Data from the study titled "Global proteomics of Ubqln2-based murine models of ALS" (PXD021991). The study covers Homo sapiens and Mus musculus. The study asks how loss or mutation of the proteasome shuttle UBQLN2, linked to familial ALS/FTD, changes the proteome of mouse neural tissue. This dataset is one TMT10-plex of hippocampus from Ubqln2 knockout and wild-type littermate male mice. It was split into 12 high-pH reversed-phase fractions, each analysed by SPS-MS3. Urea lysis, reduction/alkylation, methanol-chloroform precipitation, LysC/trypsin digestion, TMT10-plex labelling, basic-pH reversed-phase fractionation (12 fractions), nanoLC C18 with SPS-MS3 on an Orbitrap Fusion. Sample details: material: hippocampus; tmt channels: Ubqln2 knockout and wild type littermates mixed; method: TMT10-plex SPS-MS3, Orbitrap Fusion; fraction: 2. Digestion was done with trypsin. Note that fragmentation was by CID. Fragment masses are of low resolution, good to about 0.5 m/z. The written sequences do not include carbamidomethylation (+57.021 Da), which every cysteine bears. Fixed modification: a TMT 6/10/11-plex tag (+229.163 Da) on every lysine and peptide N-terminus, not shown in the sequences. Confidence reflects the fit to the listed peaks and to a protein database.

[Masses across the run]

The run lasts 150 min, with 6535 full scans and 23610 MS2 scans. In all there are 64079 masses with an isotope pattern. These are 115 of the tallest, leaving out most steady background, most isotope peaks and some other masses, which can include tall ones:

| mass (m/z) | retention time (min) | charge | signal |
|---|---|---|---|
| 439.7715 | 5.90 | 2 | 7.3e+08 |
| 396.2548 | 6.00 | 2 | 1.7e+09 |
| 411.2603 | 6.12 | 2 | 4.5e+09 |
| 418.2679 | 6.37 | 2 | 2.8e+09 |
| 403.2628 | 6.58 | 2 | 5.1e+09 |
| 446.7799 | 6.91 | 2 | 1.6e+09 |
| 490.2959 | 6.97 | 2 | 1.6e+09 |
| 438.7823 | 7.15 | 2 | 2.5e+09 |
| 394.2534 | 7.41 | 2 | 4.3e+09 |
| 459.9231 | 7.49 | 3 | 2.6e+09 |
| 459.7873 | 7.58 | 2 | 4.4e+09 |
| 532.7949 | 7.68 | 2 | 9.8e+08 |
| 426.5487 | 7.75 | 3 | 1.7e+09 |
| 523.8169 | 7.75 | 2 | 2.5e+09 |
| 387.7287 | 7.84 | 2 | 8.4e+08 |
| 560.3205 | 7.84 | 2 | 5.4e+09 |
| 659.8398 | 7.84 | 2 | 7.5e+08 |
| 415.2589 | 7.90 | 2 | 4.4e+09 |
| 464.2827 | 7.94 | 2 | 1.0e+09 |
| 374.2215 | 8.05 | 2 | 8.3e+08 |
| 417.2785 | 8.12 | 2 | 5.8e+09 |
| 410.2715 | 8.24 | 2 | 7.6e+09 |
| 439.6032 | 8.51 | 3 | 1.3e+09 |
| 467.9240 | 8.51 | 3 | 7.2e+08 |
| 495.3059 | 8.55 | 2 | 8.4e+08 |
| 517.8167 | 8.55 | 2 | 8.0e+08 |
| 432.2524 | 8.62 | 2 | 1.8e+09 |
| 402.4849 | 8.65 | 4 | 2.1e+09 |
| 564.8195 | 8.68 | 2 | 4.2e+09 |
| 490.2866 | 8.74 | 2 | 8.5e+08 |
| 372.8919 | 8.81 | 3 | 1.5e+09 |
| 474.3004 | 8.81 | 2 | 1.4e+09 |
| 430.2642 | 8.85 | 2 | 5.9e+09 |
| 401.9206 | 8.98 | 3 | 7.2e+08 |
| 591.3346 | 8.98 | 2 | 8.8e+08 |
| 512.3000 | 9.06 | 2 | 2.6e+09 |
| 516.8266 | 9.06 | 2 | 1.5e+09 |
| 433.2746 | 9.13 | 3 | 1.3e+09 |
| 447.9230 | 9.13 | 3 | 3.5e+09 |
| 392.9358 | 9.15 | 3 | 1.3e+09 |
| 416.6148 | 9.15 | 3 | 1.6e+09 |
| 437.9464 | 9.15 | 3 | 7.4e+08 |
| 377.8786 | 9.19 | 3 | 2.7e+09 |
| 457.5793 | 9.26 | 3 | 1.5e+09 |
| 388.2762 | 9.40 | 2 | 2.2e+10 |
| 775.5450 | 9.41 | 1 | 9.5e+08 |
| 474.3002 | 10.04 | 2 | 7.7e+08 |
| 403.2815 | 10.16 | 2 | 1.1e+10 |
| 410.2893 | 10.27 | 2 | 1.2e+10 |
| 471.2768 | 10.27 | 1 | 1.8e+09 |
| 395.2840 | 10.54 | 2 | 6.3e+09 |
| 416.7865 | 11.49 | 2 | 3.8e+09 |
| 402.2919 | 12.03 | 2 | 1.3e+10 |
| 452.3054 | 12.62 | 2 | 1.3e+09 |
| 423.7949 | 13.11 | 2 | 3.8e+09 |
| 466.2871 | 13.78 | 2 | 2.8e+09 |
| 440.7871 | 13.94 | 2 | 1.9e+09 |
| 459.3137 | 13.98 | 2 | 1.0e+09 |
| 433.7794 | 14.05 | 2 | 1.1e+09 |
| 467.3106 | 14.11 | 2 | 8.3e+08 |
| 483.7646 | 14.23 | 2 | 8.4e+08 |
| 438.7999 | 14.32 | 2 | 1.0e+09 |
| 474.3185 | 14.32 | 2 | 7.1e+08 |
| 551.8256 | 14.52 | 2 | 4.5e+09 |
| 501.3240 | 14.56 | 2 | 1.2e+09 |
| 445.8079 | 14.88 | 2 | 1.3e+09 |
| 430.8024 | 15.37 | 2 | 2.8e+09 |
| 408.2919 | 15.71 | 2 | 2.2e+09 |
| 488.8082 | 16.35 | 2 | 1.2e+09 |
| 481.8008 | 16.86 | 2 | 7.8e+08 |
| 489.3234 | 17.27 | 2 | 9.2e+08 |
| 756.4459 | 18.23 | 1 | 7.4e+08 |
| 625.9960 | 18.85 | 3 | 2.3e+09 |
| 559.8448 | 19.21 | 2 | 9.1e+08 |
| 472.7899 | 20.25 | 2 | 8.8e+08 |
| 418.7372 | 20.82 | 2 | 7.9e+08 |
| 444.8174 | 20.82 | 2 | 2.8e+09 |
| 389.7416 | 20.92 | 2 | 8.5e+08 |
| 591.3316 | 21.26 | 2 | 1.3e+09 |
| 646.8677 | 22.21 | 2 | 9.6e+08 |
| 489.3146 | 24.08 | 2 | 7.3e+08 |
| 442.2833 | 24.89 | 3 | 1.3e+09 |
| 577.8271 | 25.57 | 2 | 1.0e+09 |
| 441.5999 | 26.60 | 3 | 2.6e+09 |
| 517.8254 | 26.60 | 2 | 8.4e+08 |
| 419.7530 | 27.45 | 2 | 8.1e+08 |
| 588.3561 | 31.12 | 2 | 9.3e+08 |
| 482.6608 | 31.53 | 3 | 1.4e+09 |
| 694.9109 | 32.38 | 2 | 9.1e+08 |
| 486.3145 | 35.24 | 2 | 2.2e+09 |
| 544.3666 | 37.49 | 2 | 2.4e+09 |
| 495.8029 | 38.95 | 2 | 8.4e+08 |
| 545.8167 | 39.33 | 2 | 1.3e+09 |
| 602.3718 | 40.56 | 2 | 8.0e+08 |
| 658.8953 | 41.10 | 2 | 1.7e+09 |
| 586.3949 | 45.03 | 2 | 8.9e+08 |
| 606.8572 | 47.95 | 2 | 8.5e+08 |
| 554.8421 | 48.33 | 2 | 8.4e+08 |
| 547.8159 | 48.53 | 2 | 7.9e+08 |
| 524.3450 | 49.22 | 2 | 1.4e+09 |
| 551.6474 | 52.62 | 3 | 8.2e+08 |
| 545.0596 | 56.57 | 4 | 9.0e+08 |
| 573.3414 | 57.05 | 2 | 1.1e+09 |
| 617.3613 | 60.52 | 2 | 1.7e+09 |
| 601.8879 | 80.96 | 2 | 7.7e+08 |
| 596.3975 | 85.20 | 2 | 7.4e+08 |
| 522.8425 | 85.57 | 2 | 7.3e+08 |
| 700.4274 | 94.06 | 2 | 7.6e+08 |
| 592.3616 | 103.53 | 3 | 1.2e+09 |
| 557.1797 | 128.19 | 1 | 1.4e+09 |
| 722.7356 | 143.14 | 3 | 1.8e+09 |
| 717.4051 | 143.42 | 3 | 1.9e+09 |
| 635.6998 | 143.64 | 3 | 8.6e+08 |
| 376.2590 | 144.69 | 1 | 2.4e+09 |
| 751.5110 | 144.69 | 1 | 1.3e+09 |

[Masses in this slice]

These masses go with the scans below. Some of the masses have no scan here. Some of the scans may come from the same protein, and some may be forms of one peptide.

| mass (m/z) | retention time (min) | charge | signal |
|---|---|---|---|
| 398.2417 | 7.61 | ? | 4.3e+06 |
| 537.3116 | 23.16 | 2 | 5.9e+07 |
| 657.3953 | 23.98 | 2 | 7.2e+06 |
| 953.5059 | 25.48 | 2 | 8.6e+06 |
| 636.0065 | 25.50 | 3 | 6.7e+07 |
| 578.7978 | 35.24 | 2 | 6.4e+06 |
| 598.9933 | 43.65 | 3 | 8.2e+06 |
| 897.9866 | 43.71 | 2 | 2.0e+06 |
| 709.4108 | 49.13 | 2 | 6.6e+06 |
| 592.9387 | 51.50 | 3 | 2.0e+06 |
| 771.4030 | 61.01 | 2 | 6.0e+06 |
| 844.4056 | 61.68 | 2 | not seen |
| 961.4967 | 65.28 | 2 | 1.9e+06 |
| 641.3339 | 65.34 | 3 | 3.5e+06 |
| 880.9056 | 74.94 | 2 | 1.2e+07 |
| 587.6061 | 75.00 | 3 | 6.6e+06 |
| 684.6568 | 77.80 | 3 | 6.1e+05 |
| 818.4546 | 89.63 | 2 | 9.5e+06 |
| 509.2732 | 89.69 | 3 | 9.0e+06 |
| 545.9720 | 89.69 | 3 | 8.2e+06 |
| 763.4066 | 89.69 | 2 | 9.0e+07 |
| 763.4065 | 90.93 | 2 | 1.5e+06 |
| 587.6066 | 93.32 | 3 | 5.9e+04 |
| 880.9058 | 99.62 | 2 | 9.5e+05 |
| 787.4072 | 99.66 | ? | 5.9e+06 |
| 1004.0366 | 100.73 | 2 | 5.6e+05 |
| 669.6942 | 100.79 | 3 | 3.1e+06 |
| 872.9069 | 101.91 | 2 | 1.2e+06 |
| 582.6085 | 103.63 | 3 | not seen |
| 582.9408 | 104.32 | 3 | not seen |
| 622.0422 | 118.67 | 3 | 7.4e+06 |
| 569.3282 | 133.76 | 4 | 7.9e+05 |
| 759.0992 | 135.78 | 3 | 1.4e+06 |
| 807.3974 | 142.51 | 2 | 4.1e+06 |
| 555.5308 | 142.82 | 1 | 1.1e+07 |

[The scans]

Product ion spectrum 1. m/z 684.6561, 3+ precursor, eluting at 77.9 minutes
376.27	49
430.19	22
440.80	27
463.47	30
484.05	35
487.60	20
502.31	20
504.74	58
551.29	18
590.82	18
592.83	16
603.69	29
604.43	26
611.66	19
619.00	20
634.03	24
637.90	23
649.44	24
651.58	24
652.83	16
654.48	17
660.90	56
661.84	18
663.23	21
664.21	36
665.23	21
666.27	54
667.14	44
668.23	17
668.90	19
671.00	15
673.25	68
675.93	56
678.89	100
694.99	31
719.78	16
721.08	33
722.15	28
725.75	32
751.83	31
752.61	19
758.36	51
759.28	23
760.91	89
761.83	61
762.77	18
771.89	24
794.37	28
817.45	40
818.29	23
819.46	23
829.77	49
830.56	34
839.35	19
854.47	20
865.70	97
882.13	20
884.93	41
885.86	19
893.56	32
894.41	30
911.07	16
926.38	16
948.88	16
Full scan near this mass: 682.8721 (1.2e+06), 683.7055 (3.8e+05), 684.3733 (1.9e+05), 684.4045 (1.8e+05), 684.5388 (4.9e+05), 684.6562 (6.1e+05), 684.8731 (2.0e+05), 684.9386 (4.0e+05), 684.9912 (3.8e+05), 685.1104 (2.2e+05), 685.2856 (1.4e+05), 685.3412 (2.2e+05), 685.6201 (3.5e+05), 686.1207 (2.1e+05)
What it could be: {"SFGGGSGFSGGGFGGGGFGGGR": "65%"}
Peak identities: 463.47 is y11++, 592.83 is b12++, 664.21 is y8, 666.27 is b13++ or y16++, 678.89 is precursor-H2O+++, 694.99 is b14++, 751.83 is b16++, 911.07 is b20++, 926.38 is b8

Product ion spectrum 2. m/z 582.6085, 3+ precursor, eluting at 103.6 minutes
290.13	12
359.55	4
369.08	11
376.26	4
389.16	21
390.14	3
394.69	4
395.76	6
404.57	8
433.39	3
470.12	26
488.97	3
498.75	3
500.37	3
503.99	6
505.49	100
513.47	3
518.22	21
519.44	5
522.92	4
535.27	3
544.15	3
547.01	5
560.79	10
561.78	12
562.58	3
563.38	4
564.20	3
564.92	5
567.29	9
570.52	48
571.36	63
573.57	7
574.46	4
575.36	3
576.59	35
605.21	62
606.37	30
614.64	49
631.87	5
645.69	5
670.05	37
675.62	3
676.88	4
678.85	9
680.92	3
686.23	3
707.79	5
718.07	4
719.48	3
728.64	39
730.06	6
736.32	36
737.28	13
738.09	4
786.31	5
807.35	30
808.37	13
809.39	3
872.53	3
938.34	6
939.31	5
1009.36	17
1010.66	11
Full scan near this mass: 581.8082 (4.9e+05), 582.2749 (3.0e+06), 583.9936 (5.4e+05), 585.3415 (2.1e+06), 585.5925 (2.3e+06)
What it could be: {"DFLSDMAMSEVDR as its M+1 isotope": "99%"}
Peak identities: 290.13 is y2, 369.08 is y6++, 389.16 is y3, 390.14 is y3 M+1, 470.12 is y8++ or b6++, 505.49 is b7++, 518.22 is y4, 561.78 is b8-H2O++ or y10-H2O++, 570.52 is y10++ or b8++, 576.59 is precursor-H2O+++, 605.21 is y5, 606.37 is y5 M+1, 614.64 is b9++, 670.05 is b10-H2O++, 678.85 is b10++, 728.64 is b11++, 736.32 is y6, 737.28 is y6 M+1, 807.35 is y7 or b5, 1009.36 is b7

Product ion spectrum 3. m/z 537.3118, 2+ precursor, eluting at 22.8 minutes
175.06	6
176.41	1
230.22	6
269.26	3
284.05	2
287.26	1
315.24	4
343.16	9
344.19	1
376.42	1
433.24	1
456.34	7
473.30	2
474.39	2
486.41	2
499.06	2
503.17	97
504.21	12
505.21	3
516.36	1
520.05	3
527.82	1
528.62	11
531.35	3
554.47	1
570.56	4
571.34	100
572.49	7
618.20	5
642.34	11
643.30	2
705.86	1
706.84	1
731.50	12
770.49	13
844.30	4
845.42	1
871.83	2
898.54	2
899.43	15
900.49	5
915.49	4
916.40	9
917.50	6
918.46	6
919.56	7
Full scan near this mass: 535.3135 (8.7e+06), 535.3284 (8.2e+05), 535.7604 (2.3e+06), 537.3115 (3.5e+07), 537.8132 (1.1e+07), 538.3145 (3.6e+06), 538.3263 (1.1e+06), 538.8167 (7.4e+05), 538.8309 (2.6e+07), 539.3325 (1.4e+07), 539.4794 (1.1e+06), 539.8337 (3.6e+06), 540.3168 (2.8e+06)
What it could be: {"LLDAQER": "99%"}
Peak identities: 175.06 is y1, 315.24 is a1, 343.16 is b1, 456.34 is b2, 503.17 is y4, 504.21 is y4 M+1, 571.34 is b3, 572.49 is b3 M+1, 618.20 is y5, 642.34 is b4, 643.30 is b4 M+1, 731.50 is y6, 770.49 is b5, 899.43 is b6, 900.49 is b6 M+1

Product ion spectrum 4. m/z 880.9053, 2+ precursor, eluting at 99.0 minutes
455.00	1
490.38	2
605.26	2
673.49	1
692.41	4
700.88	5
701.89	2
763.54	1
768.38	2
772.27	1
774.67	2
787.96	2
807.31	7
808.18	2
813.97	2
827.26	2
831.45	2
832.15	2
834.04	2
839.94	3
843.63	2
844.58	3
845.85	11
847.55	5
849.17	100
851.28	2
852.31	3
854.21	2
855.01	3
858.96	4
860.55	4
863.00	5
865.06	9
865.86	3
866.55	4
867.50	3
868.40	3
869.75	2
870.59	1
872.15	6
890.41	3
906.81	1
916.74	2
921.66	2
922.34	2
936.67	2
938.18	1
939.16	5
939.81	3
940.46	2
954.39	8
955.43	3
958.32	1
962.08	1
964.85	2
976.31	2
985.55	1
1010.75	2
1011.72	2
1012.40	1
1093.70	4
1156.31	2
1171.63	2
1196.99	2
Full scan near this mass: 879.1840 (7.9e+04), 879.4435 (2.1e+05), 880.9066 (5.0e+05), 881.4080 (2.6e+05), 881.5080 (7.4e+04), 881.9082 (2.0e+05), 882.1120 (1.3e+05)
What it could be: {"DFLSDMAM[Oxidation]SEVDR": "80%", "DFLSDM[Oxidation]AMSEVDR": "10%"}
The fragments leave the site open.
Peak identities (top candidate): 692.41 is b4, 807.31 is b5, 808.18 is b5 M+1, 954.39 is y8, 955.43 is y8 M+1

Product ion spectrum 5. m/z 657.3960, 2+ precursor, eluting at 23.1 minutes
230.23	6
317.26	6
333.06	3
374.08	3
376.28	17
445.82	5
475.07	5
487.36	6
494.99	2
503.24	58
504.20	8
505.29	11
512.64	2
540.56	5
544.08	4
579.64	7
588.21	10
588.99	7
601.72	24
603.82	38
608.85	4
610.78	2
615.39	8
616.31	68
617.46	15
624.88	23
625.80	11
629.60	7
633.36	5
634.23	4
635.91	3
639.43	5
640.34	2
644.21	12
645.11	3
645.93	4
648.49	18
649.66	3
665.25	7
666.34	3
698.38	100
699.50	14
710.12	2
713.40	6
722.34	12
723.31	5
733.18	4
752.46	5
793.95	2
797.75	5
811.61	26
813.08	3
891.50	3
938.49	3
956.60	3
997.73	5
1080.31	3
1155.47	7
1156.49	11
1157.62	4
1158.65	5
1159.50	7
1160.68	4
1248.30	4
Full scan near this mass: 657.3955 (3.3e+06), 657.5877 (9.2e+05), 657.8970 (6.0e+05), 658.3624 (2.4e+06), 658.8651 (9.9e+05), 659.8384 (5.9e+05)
What it could be: {"SGELPPQK": "99%"}
Peak identities: 317.26 is b1, 374.08 is b2, 376.28 is y1, 487.36 is y2-NH3, 503.24 is b3, 616.31 is b4, 617.46 is b4 M+1, 648.49 is precursor-H2O++, 698.38 is y4, 699.50 is y4 M+1, 713.40 is b5, 811.61 is y5, 938.49 is b7

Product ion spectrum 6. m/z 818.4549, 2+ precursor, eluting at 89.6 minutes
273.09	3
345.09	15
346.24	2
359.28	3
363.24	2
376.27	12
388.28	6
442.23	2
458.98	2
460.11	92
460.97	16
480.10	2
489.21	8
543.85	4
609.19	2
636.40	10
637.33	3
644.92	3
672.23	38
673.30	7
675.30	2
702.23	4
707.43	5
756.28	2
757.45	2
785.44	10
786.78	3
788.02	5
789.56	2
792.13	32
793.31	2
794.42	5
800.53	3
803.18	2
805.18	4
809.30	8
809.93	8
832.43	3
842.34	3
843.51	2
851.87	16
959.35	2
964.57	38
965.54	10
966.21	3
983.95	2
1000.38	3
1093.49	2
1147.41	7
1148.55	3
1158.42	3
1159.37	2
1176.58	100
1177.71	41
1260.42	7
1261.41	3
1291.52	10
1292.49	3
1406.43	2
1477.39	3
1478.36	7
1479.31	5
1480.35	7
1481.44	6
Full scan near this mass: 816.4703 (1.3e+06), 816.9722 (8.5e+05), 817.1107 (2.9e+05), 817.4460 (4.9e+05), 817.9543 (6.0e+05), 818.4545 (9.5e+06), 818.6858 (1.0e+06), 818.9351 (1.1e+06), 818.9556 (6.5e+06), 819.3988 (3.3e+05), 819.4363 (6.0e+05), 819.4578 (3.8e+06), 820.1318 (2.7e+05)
What it could be: {"DDPDLGSAFLK": "99%"}
Peak identities: 345.09 is b1, 359.28 is y1-NH3, 376.27 is y1, 442.23 is b2-H2O, 460.11 is b2, 460.97 is b2 M+1, 489.21 is y2, 636.40 is y3, 637.33 is y3 M+1, 672.23 is b4, 673.30 is b4 M+1, 707.43 is y4, 785.44 is b5, 794.42 is y5, 809.30 is precursor-H2O++, 842.34 is b6, 964.57 is y7, 965.54 is y7 M+1, 1000.38 is b8, 1147.41 is b9, 1148.55 is b9 M+1, 1176.58 is y9, 1177.71 is y9 M+1, 1260.42 is b10, 1261.41 is b10 M+1, 1291.52 is y10, 1292.49 is y10 M+1

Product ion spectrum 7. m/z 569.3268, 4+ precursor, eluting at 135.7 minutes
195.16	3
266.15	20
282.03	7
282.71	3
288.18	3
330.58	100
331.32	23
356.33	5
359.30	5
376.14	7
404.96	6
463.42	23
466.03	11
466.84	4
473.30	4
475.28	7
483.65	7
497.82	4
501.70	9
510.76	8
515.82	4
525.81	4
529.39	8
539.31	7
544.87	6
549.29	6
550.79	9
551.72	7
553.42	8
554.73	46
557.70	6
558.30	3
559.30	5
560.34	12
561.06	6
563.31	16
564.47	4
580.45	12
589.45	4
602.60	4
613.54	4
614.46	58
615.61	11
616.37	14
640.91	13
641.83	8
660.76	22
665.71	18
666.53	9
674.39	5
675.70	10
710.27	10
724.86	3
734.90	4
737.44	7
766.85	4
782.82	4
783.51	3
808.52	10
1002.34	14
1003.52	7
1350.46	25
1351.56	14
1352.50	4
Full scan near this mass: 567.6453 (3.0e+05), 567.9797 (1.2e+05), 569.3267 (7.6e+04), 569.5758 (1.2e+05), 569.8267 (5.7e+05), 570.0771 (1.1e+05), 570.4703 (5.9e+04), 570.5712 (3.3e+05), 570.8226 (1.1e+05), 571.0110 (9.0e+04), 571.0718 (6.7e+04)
What it could be: {"VTLAPPWNGLAPPAPPPPPR": "90%"}
Peak identities: 330.58 is y6++, 463.42 is y9++, 563.31 is y5, 564.47 is y5 M+1, 614.46 is b4, 615.61 is b4 M+1, 640.91 is y13++, 675.70 is b11++, 808.52 is b6, 1002.34 is b18++

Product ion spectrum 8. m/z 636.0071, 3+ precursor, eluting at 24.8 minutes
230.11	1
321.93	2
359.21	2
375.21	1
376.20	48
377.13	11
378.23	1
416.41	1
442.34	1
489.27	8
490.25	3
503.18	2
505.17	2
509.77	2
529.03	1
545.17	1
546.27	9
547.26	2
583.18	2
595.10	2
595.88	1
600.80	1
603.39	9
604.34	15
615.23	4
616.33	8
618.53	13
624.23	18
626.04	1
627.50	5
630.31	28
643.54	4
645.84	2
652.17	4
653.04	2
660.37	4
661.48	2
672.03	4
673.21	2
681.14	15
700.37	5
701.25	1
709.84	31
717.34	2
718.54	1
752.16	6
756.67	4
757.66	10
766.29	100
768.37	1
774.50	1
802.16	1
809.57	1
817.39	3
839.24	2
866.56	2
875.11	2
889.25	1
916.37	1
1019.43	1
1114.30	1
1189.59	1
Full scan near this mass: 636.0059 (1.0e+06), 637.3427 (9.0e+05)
What it could be: {"EGSIGGSGGSGGGGGGGLK": "99%"}
Peak identities: 376.20 is y1, 377.13 is y1 M+1, 489.27 is y2, 490.25 is y2 M+1, 546.27 is y3, 547.26 is y3 M+1, 603.39 is y4, 616.33 is b4, 624.23 is b14++, 630.31 is precursor-H2O+++, 645.84 is y15++, 652.17 is b15++, 660.37 is y5, 661.48 is y5 M+1, 681.14 is b16++, 717.34 is y6, 766.29 is b18++, 817.39 is b7

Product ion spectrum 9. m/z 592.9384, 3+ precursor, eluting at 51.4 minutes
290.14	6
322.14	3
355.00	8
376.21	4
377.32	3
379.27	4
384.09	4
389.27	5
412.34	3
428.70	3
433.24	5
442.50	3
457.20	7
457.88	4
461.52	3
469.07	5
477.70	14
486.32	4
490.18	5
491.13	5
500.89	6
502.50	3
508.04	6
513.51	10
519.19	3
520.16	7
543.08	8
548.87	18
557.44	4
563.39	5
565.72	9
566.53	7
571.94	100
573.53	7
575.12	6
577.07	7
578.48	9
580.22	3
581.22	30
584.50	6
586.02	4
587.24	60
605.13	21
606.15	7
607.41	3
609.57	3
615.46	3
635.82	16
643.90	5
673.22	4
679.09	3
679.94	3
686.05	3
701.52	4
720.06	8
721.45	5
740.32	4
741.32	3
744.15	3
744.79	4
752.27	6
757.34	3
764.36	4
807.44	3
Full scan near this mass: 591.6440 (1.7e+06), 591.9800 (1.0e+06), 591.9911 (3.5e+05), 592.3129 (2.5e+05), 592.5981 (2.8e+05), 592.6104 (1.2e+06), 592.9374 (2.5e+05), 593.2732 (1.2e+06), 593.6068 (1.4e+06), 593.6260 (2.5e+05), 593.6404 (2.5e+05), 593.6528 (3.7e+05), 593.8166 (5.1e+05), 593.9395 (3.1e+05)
What it could be: {"DFLSDM[Oxidation]AM[Oxidation]SEVDR": "99%"}
Peak identities: 290.14 is y2, 477.70 is b6++, 513.51 is b7++, 605.13 is y5 or b3, 752.27 is y6, 807.44 is b5

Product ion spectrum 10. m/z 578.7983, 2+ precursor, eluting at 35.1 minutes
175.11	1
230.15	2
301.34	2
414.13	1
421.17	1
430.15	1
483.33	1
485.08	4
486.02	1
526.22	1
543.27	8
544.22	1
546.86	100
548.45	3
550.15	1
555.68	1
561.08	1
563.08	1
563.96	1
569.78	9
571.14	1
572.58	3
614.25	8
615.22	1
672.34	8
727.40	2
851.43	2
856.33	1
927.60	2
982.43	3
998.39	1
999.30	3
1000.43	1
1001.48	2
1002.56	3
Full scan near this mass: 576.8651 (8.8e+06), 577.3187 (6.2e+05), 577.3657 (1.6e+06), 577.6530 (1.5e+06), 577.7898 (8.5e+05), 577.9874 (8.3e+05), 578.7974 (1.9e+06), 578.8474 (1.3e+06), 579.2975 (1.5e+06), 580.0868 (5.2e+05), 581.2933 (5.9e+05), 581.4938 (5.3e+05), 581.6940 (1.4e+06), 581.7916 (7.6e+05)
What it could be: {"AIEEYM[Oxidation]R": "95%"}
Peak identities: 175.11 is y1, 485.08 is y3, 486.02 is y3 M+1, 543.27 is b3, 544.22 is b3 M+1, 569.78 is precursor-H2O++, 614.25 is y4, 615.22 is y4 M+1, 672.34 is b4, 982.43 is b6

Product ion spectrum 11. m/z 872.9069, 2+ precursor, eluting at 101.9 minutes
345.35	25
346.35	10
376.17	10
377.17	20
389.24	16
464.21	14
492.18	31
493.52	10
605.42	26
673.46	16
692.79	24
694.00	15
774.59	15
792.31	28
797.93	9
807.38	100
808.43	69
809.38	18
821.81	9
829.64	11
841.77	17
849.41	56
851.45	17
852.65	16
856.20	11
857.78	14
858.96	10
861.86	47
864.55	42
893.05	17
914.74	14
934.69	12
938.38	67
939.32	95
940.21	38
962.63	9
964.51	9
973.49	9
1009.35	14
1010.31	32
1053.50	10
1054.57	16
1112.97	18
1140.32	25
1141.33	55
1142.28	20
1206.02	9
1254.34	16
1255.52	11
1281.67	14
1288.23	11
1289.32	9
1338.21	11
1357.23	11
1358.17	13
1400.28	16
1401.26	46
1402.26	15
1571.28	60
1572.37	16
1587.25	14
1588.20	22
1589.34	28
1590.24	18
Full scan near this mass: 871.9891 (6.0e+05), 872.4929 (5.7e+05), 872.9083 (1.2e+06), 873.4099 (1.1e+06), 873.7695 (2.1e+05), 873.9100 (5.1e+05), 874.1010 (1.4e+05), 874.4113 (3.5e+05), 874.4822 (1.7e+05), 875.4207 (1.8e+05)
What it could be: {"DFLSDMAMSEVDR": "99%"}
Peak identities: 345.35 is b1, 389.24 is y3, 464.21 is a2, 492.18 is b2, 605.42 is b3 or y5, 807.38 is y7 or b5, 938.38 is y8, 1009.35 is b7, 1053.50 is y9, 1140.32 is y10 or b8

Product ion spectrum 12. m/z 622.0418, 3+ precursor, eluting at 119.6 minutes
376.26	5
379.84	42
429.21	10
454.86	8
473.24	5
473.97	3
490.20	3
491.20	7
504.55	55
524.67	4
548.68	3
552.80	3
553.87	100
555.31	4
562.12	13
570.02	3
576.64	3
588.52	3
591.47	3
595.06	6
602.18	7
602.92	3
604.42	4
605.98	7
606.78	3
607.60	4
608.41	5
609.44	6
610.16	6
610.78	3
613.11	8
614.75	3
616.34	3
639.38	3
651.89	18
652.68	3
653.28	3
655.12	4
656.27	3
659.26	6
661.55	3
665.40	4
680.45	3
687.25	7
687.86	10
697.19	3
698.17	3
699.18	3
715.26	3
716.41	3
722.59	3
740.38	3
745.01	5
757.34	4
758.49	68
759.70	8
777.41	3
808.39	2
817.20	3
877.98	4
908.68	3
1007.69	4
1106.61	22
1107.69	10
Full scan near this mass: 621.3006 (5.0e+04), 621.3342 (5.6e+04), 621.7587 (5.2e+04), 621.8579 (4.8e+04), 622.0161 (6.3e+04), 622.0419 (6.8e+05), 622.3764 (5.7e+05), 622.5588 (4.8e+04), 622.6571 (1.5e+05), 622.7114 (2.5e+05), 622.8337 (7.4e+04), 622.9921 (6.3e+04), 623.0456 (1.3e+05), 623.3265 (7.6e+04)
What it could be: {"QPPVAWVVPVADK": "99%"}
Peak identities: 376.26 is y1, 379.84 is y5++, 429.21 is y6++, 454.86 is b6++, 491.20 is y2, 504.55 is b7++, 553.87 is b8++, 562.12 is y3, 651.89 is b10++, 687.86 is b11++, 758.49 is y5, 1007.69 is b7, 1106.61 is b8, 1107.69 is b8 M+1

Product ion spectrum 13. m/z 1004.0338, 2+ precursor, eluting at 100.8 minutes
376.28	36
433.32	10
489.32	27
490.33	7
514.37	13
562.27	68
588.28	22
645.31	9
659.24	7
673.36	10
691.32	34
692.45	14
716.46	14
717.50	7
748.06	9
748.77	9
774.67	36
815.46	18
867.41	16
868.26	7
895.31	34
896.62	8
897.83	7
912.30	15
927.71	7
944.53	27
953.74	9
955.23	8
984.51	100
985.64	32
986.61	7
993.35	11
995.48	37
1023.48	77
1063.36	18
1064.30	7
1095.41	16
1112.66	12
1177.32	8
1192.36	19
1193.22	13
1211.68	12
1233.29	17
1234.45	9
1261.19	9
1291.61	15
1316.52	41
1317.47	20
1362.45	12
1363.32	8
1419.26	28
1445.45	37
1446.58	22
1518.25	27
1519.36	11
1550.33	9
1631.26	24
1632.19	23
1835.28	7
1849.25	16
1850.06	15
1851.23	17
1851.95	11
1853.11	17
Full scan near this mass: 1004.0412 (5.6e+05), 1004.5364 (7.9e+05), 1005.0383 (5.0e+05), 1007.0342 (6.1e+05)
What it could be: {"GCDEGFQPLGEVIK": "99%"}
Peak identities: 376.28 is y1, 489.32 is y2, 490.33 is y2 M+1, 562.27 is b3, 588.28 is y3, 659.24 is y10++, 673.36 is b4-H2O, 691.32 is b4, 692.45 is b4 M+1, 748.06 is b5, 774.67 is y5, 867.41 is a6, 895.31 is b6, 984.51 is y7, 985.64 is y7 M+1, 1023.48 is b7, 1112.66 is y8, 1233.29 is b9, 1234.45 is b9 M+1, 1316.52 is y10, 1317.47 is y10 M+1, 1445.45 is y11, 1446.58 is y11 M+1

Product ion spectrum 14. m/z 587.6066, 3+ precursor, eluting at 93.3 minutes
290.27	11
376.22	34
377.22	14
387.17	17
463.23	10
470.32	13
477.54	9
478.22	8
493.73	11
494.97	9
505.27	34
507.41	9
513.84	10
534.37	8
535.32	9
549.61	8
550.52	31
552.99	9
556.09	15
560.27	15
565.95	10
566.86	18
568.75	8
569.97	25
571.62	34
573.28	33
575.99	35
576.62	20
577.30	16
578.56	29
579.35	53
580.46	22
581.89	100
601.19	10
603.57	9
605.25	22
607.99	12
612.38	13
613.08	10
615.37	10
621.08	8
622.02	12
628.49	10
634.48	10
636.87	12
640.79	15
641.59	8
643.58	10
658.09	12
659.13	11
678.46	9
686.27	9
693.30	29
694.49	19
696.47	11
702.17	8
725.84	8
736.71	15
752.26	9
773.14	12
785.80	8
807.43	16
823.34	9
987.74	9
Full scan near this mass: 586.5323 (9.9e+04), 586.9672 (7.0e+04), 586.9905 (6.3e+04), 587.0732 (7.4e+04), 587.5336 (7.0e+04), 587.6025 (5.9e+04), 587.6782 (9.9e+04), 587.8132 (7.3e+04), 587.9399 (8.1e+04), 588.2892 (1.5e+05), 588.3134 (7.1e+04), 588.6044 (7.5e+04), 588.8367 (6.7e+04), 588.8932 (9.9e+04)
Compared with scan 9, this peptide measures about 16.00 Da lighter. The peaks in common include that scan's b5, y2 and y6. Shifted by that mass, divided by the ion's charge: that scan's b7++ to 505.27.
What it could be: {"DFLSDMAM[Oxidation]SEVDR": "95%"}
Peak identities: 290.27 is y2, 505.27 is b7++, 535.32 is y9++, 577.30 is a3, 581.89 is precursor-H2O+++, 605.25 is y5 or b3, 752.26 is y6, 807.43 is b5, 823.34 is y7

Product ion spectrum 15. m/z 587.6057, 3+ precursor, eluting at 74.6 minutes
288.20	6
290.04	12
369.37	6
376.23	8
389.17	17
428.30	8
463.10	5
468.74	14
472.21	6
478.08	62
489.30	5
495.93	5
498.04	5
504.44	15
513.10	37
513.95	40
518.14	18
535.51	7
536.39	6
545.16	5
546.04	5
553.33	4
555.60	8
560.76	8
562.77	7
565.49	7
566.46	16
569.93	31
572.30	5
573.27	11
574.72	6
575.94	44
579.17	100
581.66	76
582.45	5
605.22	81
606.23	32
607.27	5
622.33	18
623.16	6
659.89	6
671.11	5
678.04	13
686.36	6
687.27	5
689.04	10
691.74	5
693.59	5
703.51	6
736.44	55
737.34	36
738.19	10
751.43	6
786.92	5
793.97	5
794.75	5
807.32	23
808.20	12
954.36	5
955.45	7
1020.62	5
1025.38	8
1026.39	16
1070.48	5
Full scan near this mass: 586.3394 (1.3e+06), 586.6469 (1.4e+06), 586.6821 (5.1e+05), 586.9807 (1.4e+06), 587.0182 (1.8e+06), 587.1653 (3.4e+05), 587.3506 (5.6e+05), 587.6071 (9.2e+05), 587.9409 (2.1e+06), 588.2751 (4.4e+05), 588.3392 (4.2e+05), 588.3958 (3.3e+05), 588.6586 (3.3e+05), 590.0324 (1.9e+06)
What it could be: {"DFLSDM[Oxidation]AMSEVDR": "99%"}
Peak identities: 290.04 is y2, 389.17 is y3, 468.74 is b6-H2O++ or y8-H2O++, 478.08 is y8++ or b6++, 504.44 is b7-H2O++, 513.10 is b7++, 518.14 is y4, 569.93 is b8-H2O++ or y10-H2O++, 579.17 is y10++ or b8++, 581.66 is precursor-H2O+++, 605.22 is y5, 606.23 is y5 M+1, 622.33 is b9++, 736.44 is b11++, 793.97 is b12++, 807.32 is y7 or b5, 1025.38 is b7

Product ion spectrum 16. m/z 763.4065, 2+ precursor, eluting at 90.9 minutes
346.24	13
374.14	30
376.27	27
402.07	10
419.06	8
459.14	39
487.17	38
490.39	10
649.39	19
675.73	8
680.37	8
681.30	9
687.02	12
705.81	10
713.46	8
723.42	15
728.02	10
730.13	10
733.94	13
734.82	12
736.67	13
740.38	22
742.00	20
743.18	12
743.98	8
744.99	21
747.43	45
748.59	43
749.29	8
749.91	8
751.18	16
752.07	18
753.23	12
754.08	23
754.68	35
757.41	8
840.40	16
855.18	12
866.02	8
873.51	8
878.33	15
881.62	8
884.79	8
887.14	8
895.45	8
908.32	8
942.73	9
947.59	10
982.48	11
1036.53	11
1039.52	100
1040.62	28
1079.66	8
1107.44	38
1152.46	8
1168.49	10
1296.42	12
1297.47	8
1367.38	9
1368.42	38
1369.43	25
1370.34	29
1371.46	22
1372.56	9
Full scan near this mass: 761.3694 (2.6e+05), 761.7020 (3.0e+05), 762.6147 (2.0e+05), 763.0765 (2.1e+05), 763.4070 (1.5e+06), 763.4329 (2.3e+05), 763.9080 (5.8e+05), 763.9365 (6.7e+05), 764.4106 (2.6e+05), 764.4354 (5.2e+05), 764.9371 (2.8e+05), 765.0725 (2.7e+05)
What it could be: {"GSIPAMSYAPFR": "99%"}
Peak identities: 346.24 is a2, 374.14 is b2, 402.07 is y3-NH3, 419.06 is y3, 459.14 is a3, 487.17 is b3, 490.39 is y4, 740.38 is y6, 754.68 is precursor-H2O++, 873.51 is b7, 1036.53 is b8, 1039.52 is y9, 1040.62 is y9 M+1, 1107.44 is b9, 1152.46 is y10

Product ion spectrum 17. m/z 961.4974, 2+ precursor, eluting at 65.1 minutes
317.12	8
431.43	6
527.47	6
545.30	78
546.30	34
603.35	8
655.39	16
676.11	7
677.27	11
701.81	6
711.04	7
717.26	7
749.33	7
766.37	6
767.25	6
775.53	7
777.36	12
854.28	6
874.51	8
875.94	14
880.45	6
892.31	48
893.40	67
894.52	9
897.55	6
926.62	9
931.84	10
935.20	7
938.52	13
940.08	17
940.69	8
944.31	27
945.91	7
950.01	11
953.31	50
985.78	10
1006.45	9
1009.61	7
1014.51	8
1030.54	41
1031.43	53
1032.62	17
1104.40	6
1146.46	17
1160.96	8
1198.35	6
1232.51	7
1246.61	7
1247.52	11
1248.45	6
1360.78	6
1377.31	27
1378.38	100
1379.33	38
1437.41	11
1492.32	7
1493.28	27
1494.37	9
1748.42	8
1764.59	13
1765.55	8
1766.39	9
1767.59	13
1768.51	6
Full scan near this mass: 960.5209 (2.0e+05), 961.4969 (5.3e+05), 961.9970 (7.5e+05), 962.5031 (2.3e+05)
What it could be: {"SLDMTDNTNSQLVVR": "99%"}
Peak identities: 317.12 is b1, 545.30 is b3, 546.30 is b3 M+1, 749.33 is a5, 777.36 is b5, 874.51 is b6-H2O, 892.31 is b6, 953.31 is precursor-NH3++, 1006.45 is b7, 1030.54 is y9, 1246.61 is y11

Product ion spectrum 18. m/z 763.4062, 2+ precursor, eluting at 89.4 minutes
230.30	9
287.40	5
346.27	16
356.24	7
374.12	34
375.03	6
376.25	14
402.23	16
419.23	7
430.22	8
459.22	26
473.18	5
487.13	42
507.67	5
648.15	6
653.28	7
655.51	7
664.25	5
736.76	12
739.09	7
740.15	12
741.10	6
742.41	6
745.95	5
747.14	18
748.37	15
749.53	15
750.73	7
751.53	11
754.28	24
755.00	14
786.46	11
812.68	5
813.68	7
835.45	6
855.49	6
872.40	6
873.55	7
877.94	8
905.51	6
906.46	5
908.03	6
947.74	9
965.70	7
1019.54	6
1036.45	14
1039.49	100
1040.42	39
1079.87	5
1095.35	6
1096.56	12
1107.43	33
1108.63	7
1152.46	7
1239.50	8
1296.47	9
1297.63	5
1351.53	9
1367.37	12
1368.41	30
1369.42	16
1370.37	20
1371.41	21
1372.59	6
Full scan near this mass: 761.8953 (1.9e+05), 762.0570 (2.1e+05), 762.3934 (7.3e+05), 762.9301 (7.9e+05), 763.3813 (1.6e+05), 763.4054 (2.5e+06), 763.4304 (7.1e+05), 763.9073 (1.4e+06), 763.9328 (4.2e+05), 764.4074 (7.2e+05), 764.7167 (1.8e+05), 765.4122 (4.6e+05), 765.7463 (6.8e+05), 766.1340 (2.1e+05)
Same precursor as scan 16, but 2 min earlier. Recurring here: scan 16's b3, b7, b8, b9, y3, y6, y9 and y10.
What it could be: {"GSIPAMSYAPFR": "99%"}
Peak identities: 346.27 is a2, 356.24 is b2-H2O, 374.12 is b2, 375.03 is b2 M+1, 402.23 is y3-NH3, 419.23 is y3, 459.22 is a3, 473.18 is y4-NH3, 487.13 is b3, 653.28 is y5, 655.51 is b5, 740.15 is y6, 741.10 is y6 M+1, 754.28 is precursor-H2O++, 786.46 is b6, 855.49 is b7-H2O, 873.55 is b7, 1036.45 is b8, 1039.49 is y9, 1040.42 is y9 M+1, 1107.43 is b9, 1152.46 is y10, 1239.50 is y11, 1351.53 is b11

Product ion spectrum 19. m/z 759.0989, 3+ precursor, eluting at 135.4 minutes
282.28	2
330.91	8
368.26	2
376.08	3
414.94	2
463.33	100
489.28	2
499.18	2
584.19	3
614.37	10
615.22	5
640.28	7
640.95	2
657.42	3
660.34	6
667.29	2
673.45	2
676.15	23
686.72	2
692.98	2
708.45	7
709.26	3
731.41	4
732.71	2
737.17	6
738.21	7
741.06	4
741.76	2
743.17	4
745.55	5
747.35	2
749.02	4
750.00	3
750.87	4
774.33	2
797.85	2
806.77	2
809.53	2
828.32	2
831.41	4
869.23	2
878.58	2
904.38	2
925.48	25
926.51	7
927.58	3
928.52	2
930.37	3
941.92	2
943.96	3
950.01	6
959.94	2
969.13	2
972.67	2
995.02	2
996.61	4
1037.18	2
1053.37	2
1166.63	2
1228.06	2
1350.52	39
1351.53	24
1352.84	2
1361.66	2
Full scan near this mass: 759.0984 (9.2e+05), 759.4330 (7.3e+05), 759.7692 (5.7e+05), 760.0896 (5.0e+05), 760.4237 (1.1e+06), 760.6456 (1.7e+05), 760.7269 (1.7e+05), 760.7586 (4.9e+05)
Against scan 7, this peptide measures about 1.00 Da heavier. Shared peaks include that scan's b4, b11++ and y9++.
What it could be: {"VTLAPPWN[Deamidated]GLAPPAPPPPPR": "75%"}
Peak identities: 463.33 is y9++, 614.37 is b4, 615.22 is b4 M+1, 640.28 is b10++, 660.34 is y6, 676.15 is b11++, 731.41 is y7, 828.32 is y8, 831.41 is y16++, 925.48 is y9, 926.51 is y9 M+1, 996.61 is y10

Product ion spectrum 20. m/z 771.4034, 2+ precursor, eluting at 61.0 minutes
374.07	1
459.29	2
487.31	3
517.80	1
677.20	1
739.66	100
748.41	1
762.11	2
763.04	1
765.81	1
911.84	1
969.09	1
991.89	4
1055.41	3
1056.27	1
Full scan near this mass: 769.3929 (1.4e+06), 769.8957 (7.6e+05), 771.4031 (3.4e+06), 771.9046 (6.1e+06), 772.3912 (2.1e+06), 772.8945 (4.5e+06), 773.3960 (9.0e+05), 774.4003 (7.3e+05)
What it could be: {"GSIPAM[Oxidation]SYAPFR": "60%"}
Peak identities: 487.31 is b3, 1055.41 is y9, 1056.27 is y9 M+1

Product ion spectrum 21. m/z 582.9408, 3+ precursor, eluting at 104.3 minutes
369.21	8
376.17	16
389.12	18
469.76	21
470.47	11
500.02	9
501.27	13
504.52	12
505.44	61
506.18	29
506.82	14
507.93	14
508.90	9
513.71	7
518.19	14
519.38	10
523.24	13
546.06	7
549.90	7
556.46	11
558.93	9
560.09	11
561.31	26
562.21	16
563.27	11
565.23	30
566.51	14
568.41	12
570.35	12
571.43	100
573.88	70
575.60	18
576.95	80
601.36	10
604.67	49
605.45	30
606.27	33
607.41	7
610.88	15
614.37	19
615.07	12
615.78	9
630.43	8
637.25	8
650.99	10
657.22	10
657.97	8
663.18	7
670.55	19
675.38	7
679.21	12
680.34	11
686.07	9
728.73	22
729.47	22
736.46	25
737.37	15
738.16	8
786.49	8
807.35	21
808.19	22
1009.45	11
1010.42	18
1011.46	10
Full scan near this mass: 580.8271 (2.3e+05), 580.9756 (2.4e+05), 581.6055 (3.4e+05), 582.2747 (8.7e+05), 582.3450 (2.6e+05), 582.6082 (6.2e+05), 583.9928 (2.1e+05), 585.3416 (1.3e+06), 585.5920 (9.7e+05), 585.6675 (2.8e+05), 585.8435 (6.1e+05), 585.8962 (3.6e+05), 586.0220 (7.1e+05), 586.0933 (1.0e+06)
What it could be: unknown

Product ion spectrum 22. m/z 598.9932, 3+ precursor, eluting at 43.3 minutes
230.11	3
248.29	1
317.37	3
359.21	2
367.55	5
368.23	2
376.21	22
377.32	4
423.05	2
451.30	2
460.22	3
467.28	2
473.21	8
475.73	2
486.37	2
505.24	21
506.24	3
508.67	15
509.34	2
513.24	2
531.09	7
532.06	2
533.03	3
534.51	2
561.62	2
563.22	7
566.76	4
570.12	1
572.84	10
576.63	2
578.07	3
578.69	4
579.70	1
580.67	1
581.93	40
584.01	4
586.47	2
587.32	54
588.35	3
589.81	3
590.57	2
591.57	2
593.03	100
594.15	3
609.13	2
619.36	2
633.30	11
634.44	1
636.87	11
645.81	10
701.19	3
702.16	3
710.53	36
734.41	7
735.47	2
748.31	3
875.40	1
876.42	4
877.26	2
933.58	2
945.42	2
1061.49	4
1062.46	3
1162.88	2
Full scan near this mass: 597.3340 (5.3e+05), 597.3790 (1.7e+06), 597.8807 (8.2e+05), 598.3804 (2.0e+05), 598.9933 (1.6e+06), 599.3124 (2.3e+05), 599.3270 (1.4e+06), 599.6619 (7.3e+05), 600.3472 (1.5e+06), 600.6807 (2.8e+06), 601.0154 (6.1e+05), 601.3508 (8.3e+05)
What it could be: {"IFEEQGQTQEK": "99%"}
Peak identities: 376.21 is y1, 377.32 is y1 M+1, 460.22 is y6++, 467.28 is b6++, 473.21 is b2-NH3, 505.24 is y2, 506.24 is y2 M+1, 572.84 is b8-H2O++, 581.93 is b8++, 593.03 is precursor-H2O+++, 619.36 is b3, 633.30 is y3, 634.44 is y3 M+1, 636.87 is b9-H2O++, 645.81 is b9++, 710.53 is b10++, 734.41 is y4, 735.47 is y4 M+1, 748.31 is b4, 876.42 is b5, 877.26 is b5 M+1, 1061.49 is b7, 1062.46 is b7 M+1

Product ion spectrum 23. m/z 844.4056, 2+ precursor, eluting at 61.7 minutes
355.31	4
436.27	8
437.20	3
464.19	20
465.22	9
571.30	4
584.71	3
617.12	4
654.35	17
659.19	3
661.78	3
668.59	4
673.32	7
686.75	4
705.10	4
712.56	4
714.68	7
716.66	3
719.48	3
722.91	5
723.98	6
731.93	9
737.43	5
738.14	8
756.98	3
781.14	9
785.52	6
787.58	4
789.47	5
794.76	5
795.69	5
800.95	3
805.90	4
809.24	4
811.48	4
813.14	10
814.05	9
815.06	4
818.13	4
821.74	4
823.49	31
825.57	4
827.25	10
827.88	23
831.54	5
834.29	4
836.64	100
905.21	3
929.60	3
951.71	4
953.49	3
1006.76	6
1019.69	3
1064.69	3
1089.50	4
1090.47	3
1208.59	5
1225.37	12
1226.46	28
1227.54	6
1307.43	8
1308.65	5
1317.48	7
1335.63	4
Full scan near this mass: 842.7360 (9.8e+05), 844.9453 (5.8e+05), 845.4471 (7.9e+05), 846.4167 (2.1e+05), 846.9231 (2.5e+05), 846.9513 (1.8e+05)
What it could be: unknown

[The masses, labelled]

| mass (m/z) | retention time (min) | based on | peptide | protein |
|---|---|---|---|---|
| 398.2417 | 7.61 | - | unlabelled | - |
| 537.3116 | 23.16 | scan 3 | LLDAQER | Syngap1 |
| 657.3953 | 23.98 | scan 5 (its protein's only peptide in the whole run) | SGELPPQK | Lin7b (rests on one peptide) |
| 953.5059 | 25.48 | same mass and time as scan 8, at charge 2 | EGSIGGSGGSGGGGGGGLK | Syngap1 |
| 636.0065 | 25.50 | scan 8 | EGSIGGSGGSGGGGGGGLK | Syngap1 |
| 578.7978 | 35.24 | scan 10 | AIEEYM[Oxidation]R | Syngap1 |
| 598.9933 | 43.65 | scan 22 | IFEEQGQTQEK | Pik3r2 |
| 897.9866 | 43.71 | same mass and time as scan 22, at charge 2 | IFEEQGQTQEK | Pik3r2 |
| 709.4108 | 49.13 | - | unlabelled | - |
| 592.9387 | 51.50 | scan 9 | DFLSDM[Oxidation]AM[Oxidation]SEVDR | Syngap1 |
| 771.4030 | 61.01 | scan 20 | GSIPAM[Oxidation]SYAPFR (uncertain) | Syngap1, if the peptide is right |
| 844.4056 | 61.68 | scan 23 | unlabelled | - |
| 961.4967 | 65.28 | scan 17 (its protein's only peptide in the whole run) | SLDMTDNTNSQLVVR | Arhgef7 (rests on one peptide) |
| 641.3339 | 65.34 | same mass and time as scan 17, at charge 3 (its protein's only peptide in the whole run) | SLDMTDNTNSQLVVR | Arhgef7 (rests on one peptide) |
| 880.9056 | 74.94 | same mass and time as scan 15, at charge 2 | DFLSDM[Oxidation]AMSEVDR | Syngap1 |
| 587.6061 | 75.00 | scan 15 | DFLSDM[Oxidation]AMSEVDR | Syngap1 |
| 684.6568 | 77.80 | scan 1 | SFGGGSGFSGGGFGGGGFGGGR (uncertain) | KRT2 of Homo sapiens (or a close relative), a contaminant, if the peptide is right |
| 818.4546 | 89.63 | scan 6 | DDPDLGSAFLK | Asap2 |
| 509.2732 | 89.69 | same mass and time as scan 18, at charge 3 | GSIPAMSYAPFR | Syngap1 |
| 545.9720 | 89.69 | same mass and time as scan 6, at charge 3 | DDPDLGSAFLK | Asap2 |
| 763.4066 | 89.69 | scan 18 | GSIPAMSYAPFR | Syngap1 |
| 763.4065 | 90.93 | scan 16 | GSIPAMSYAPFR | Syngap1 |
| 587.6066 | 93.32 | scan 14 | DFLSDMAM[Oxidation]SEVDR | Syngap1 |
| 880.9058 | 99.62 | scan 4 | DFLSDMAM[Oxidation]SEVDR (site uncertain) | Syngap1 |
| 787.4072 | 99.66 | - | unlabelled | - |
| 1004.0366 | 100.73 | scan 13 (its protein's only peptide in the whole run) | GCDEGFQPLGEVIK | Gigyf1 (rests on one peptide) |
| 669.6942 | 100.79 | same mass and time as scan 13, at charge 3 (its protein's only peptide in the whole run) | GCDEGFQPLGEVIK | Gigyf1 (rests on one peptide) |
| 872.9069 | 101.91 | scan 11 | DFLSDMAMSEVDR | Syngap1 |
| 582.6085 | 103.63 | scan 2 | DFLSDMAMSEVDR as its M+1 isotope | Syngap1 |
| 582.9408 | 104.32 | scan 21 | unlabelled | - |
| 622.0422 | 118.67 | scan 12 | QPPVAWVVPVADK | Eps15l1 |
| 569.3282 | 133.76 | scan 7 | VTLAPPWNGLAPPAPPPPPR | Syngap1 |
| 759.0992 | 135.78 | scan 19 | VTLAPPWN[Deamidated]GLAPPAPPPPPR (uncertain) | Syngap1, if the peptide is right |
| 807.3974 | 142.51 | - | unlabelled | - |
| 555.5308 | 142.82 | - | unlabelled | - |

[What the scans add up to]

- Scans 2, 3, 4, 7, 8, 9, 10, 11, 14, 15, 16 and 18: 6 peptides of Ras/Rap GTPase-activating protein SynGAP (Syngap1, F6SEU4). These scans cover residues 11-22, 463-475, 493-499, 1109-1127, 1288-1294 and 1306-1325 of its 1340 residues. Scans 19 and 20 may belong here too.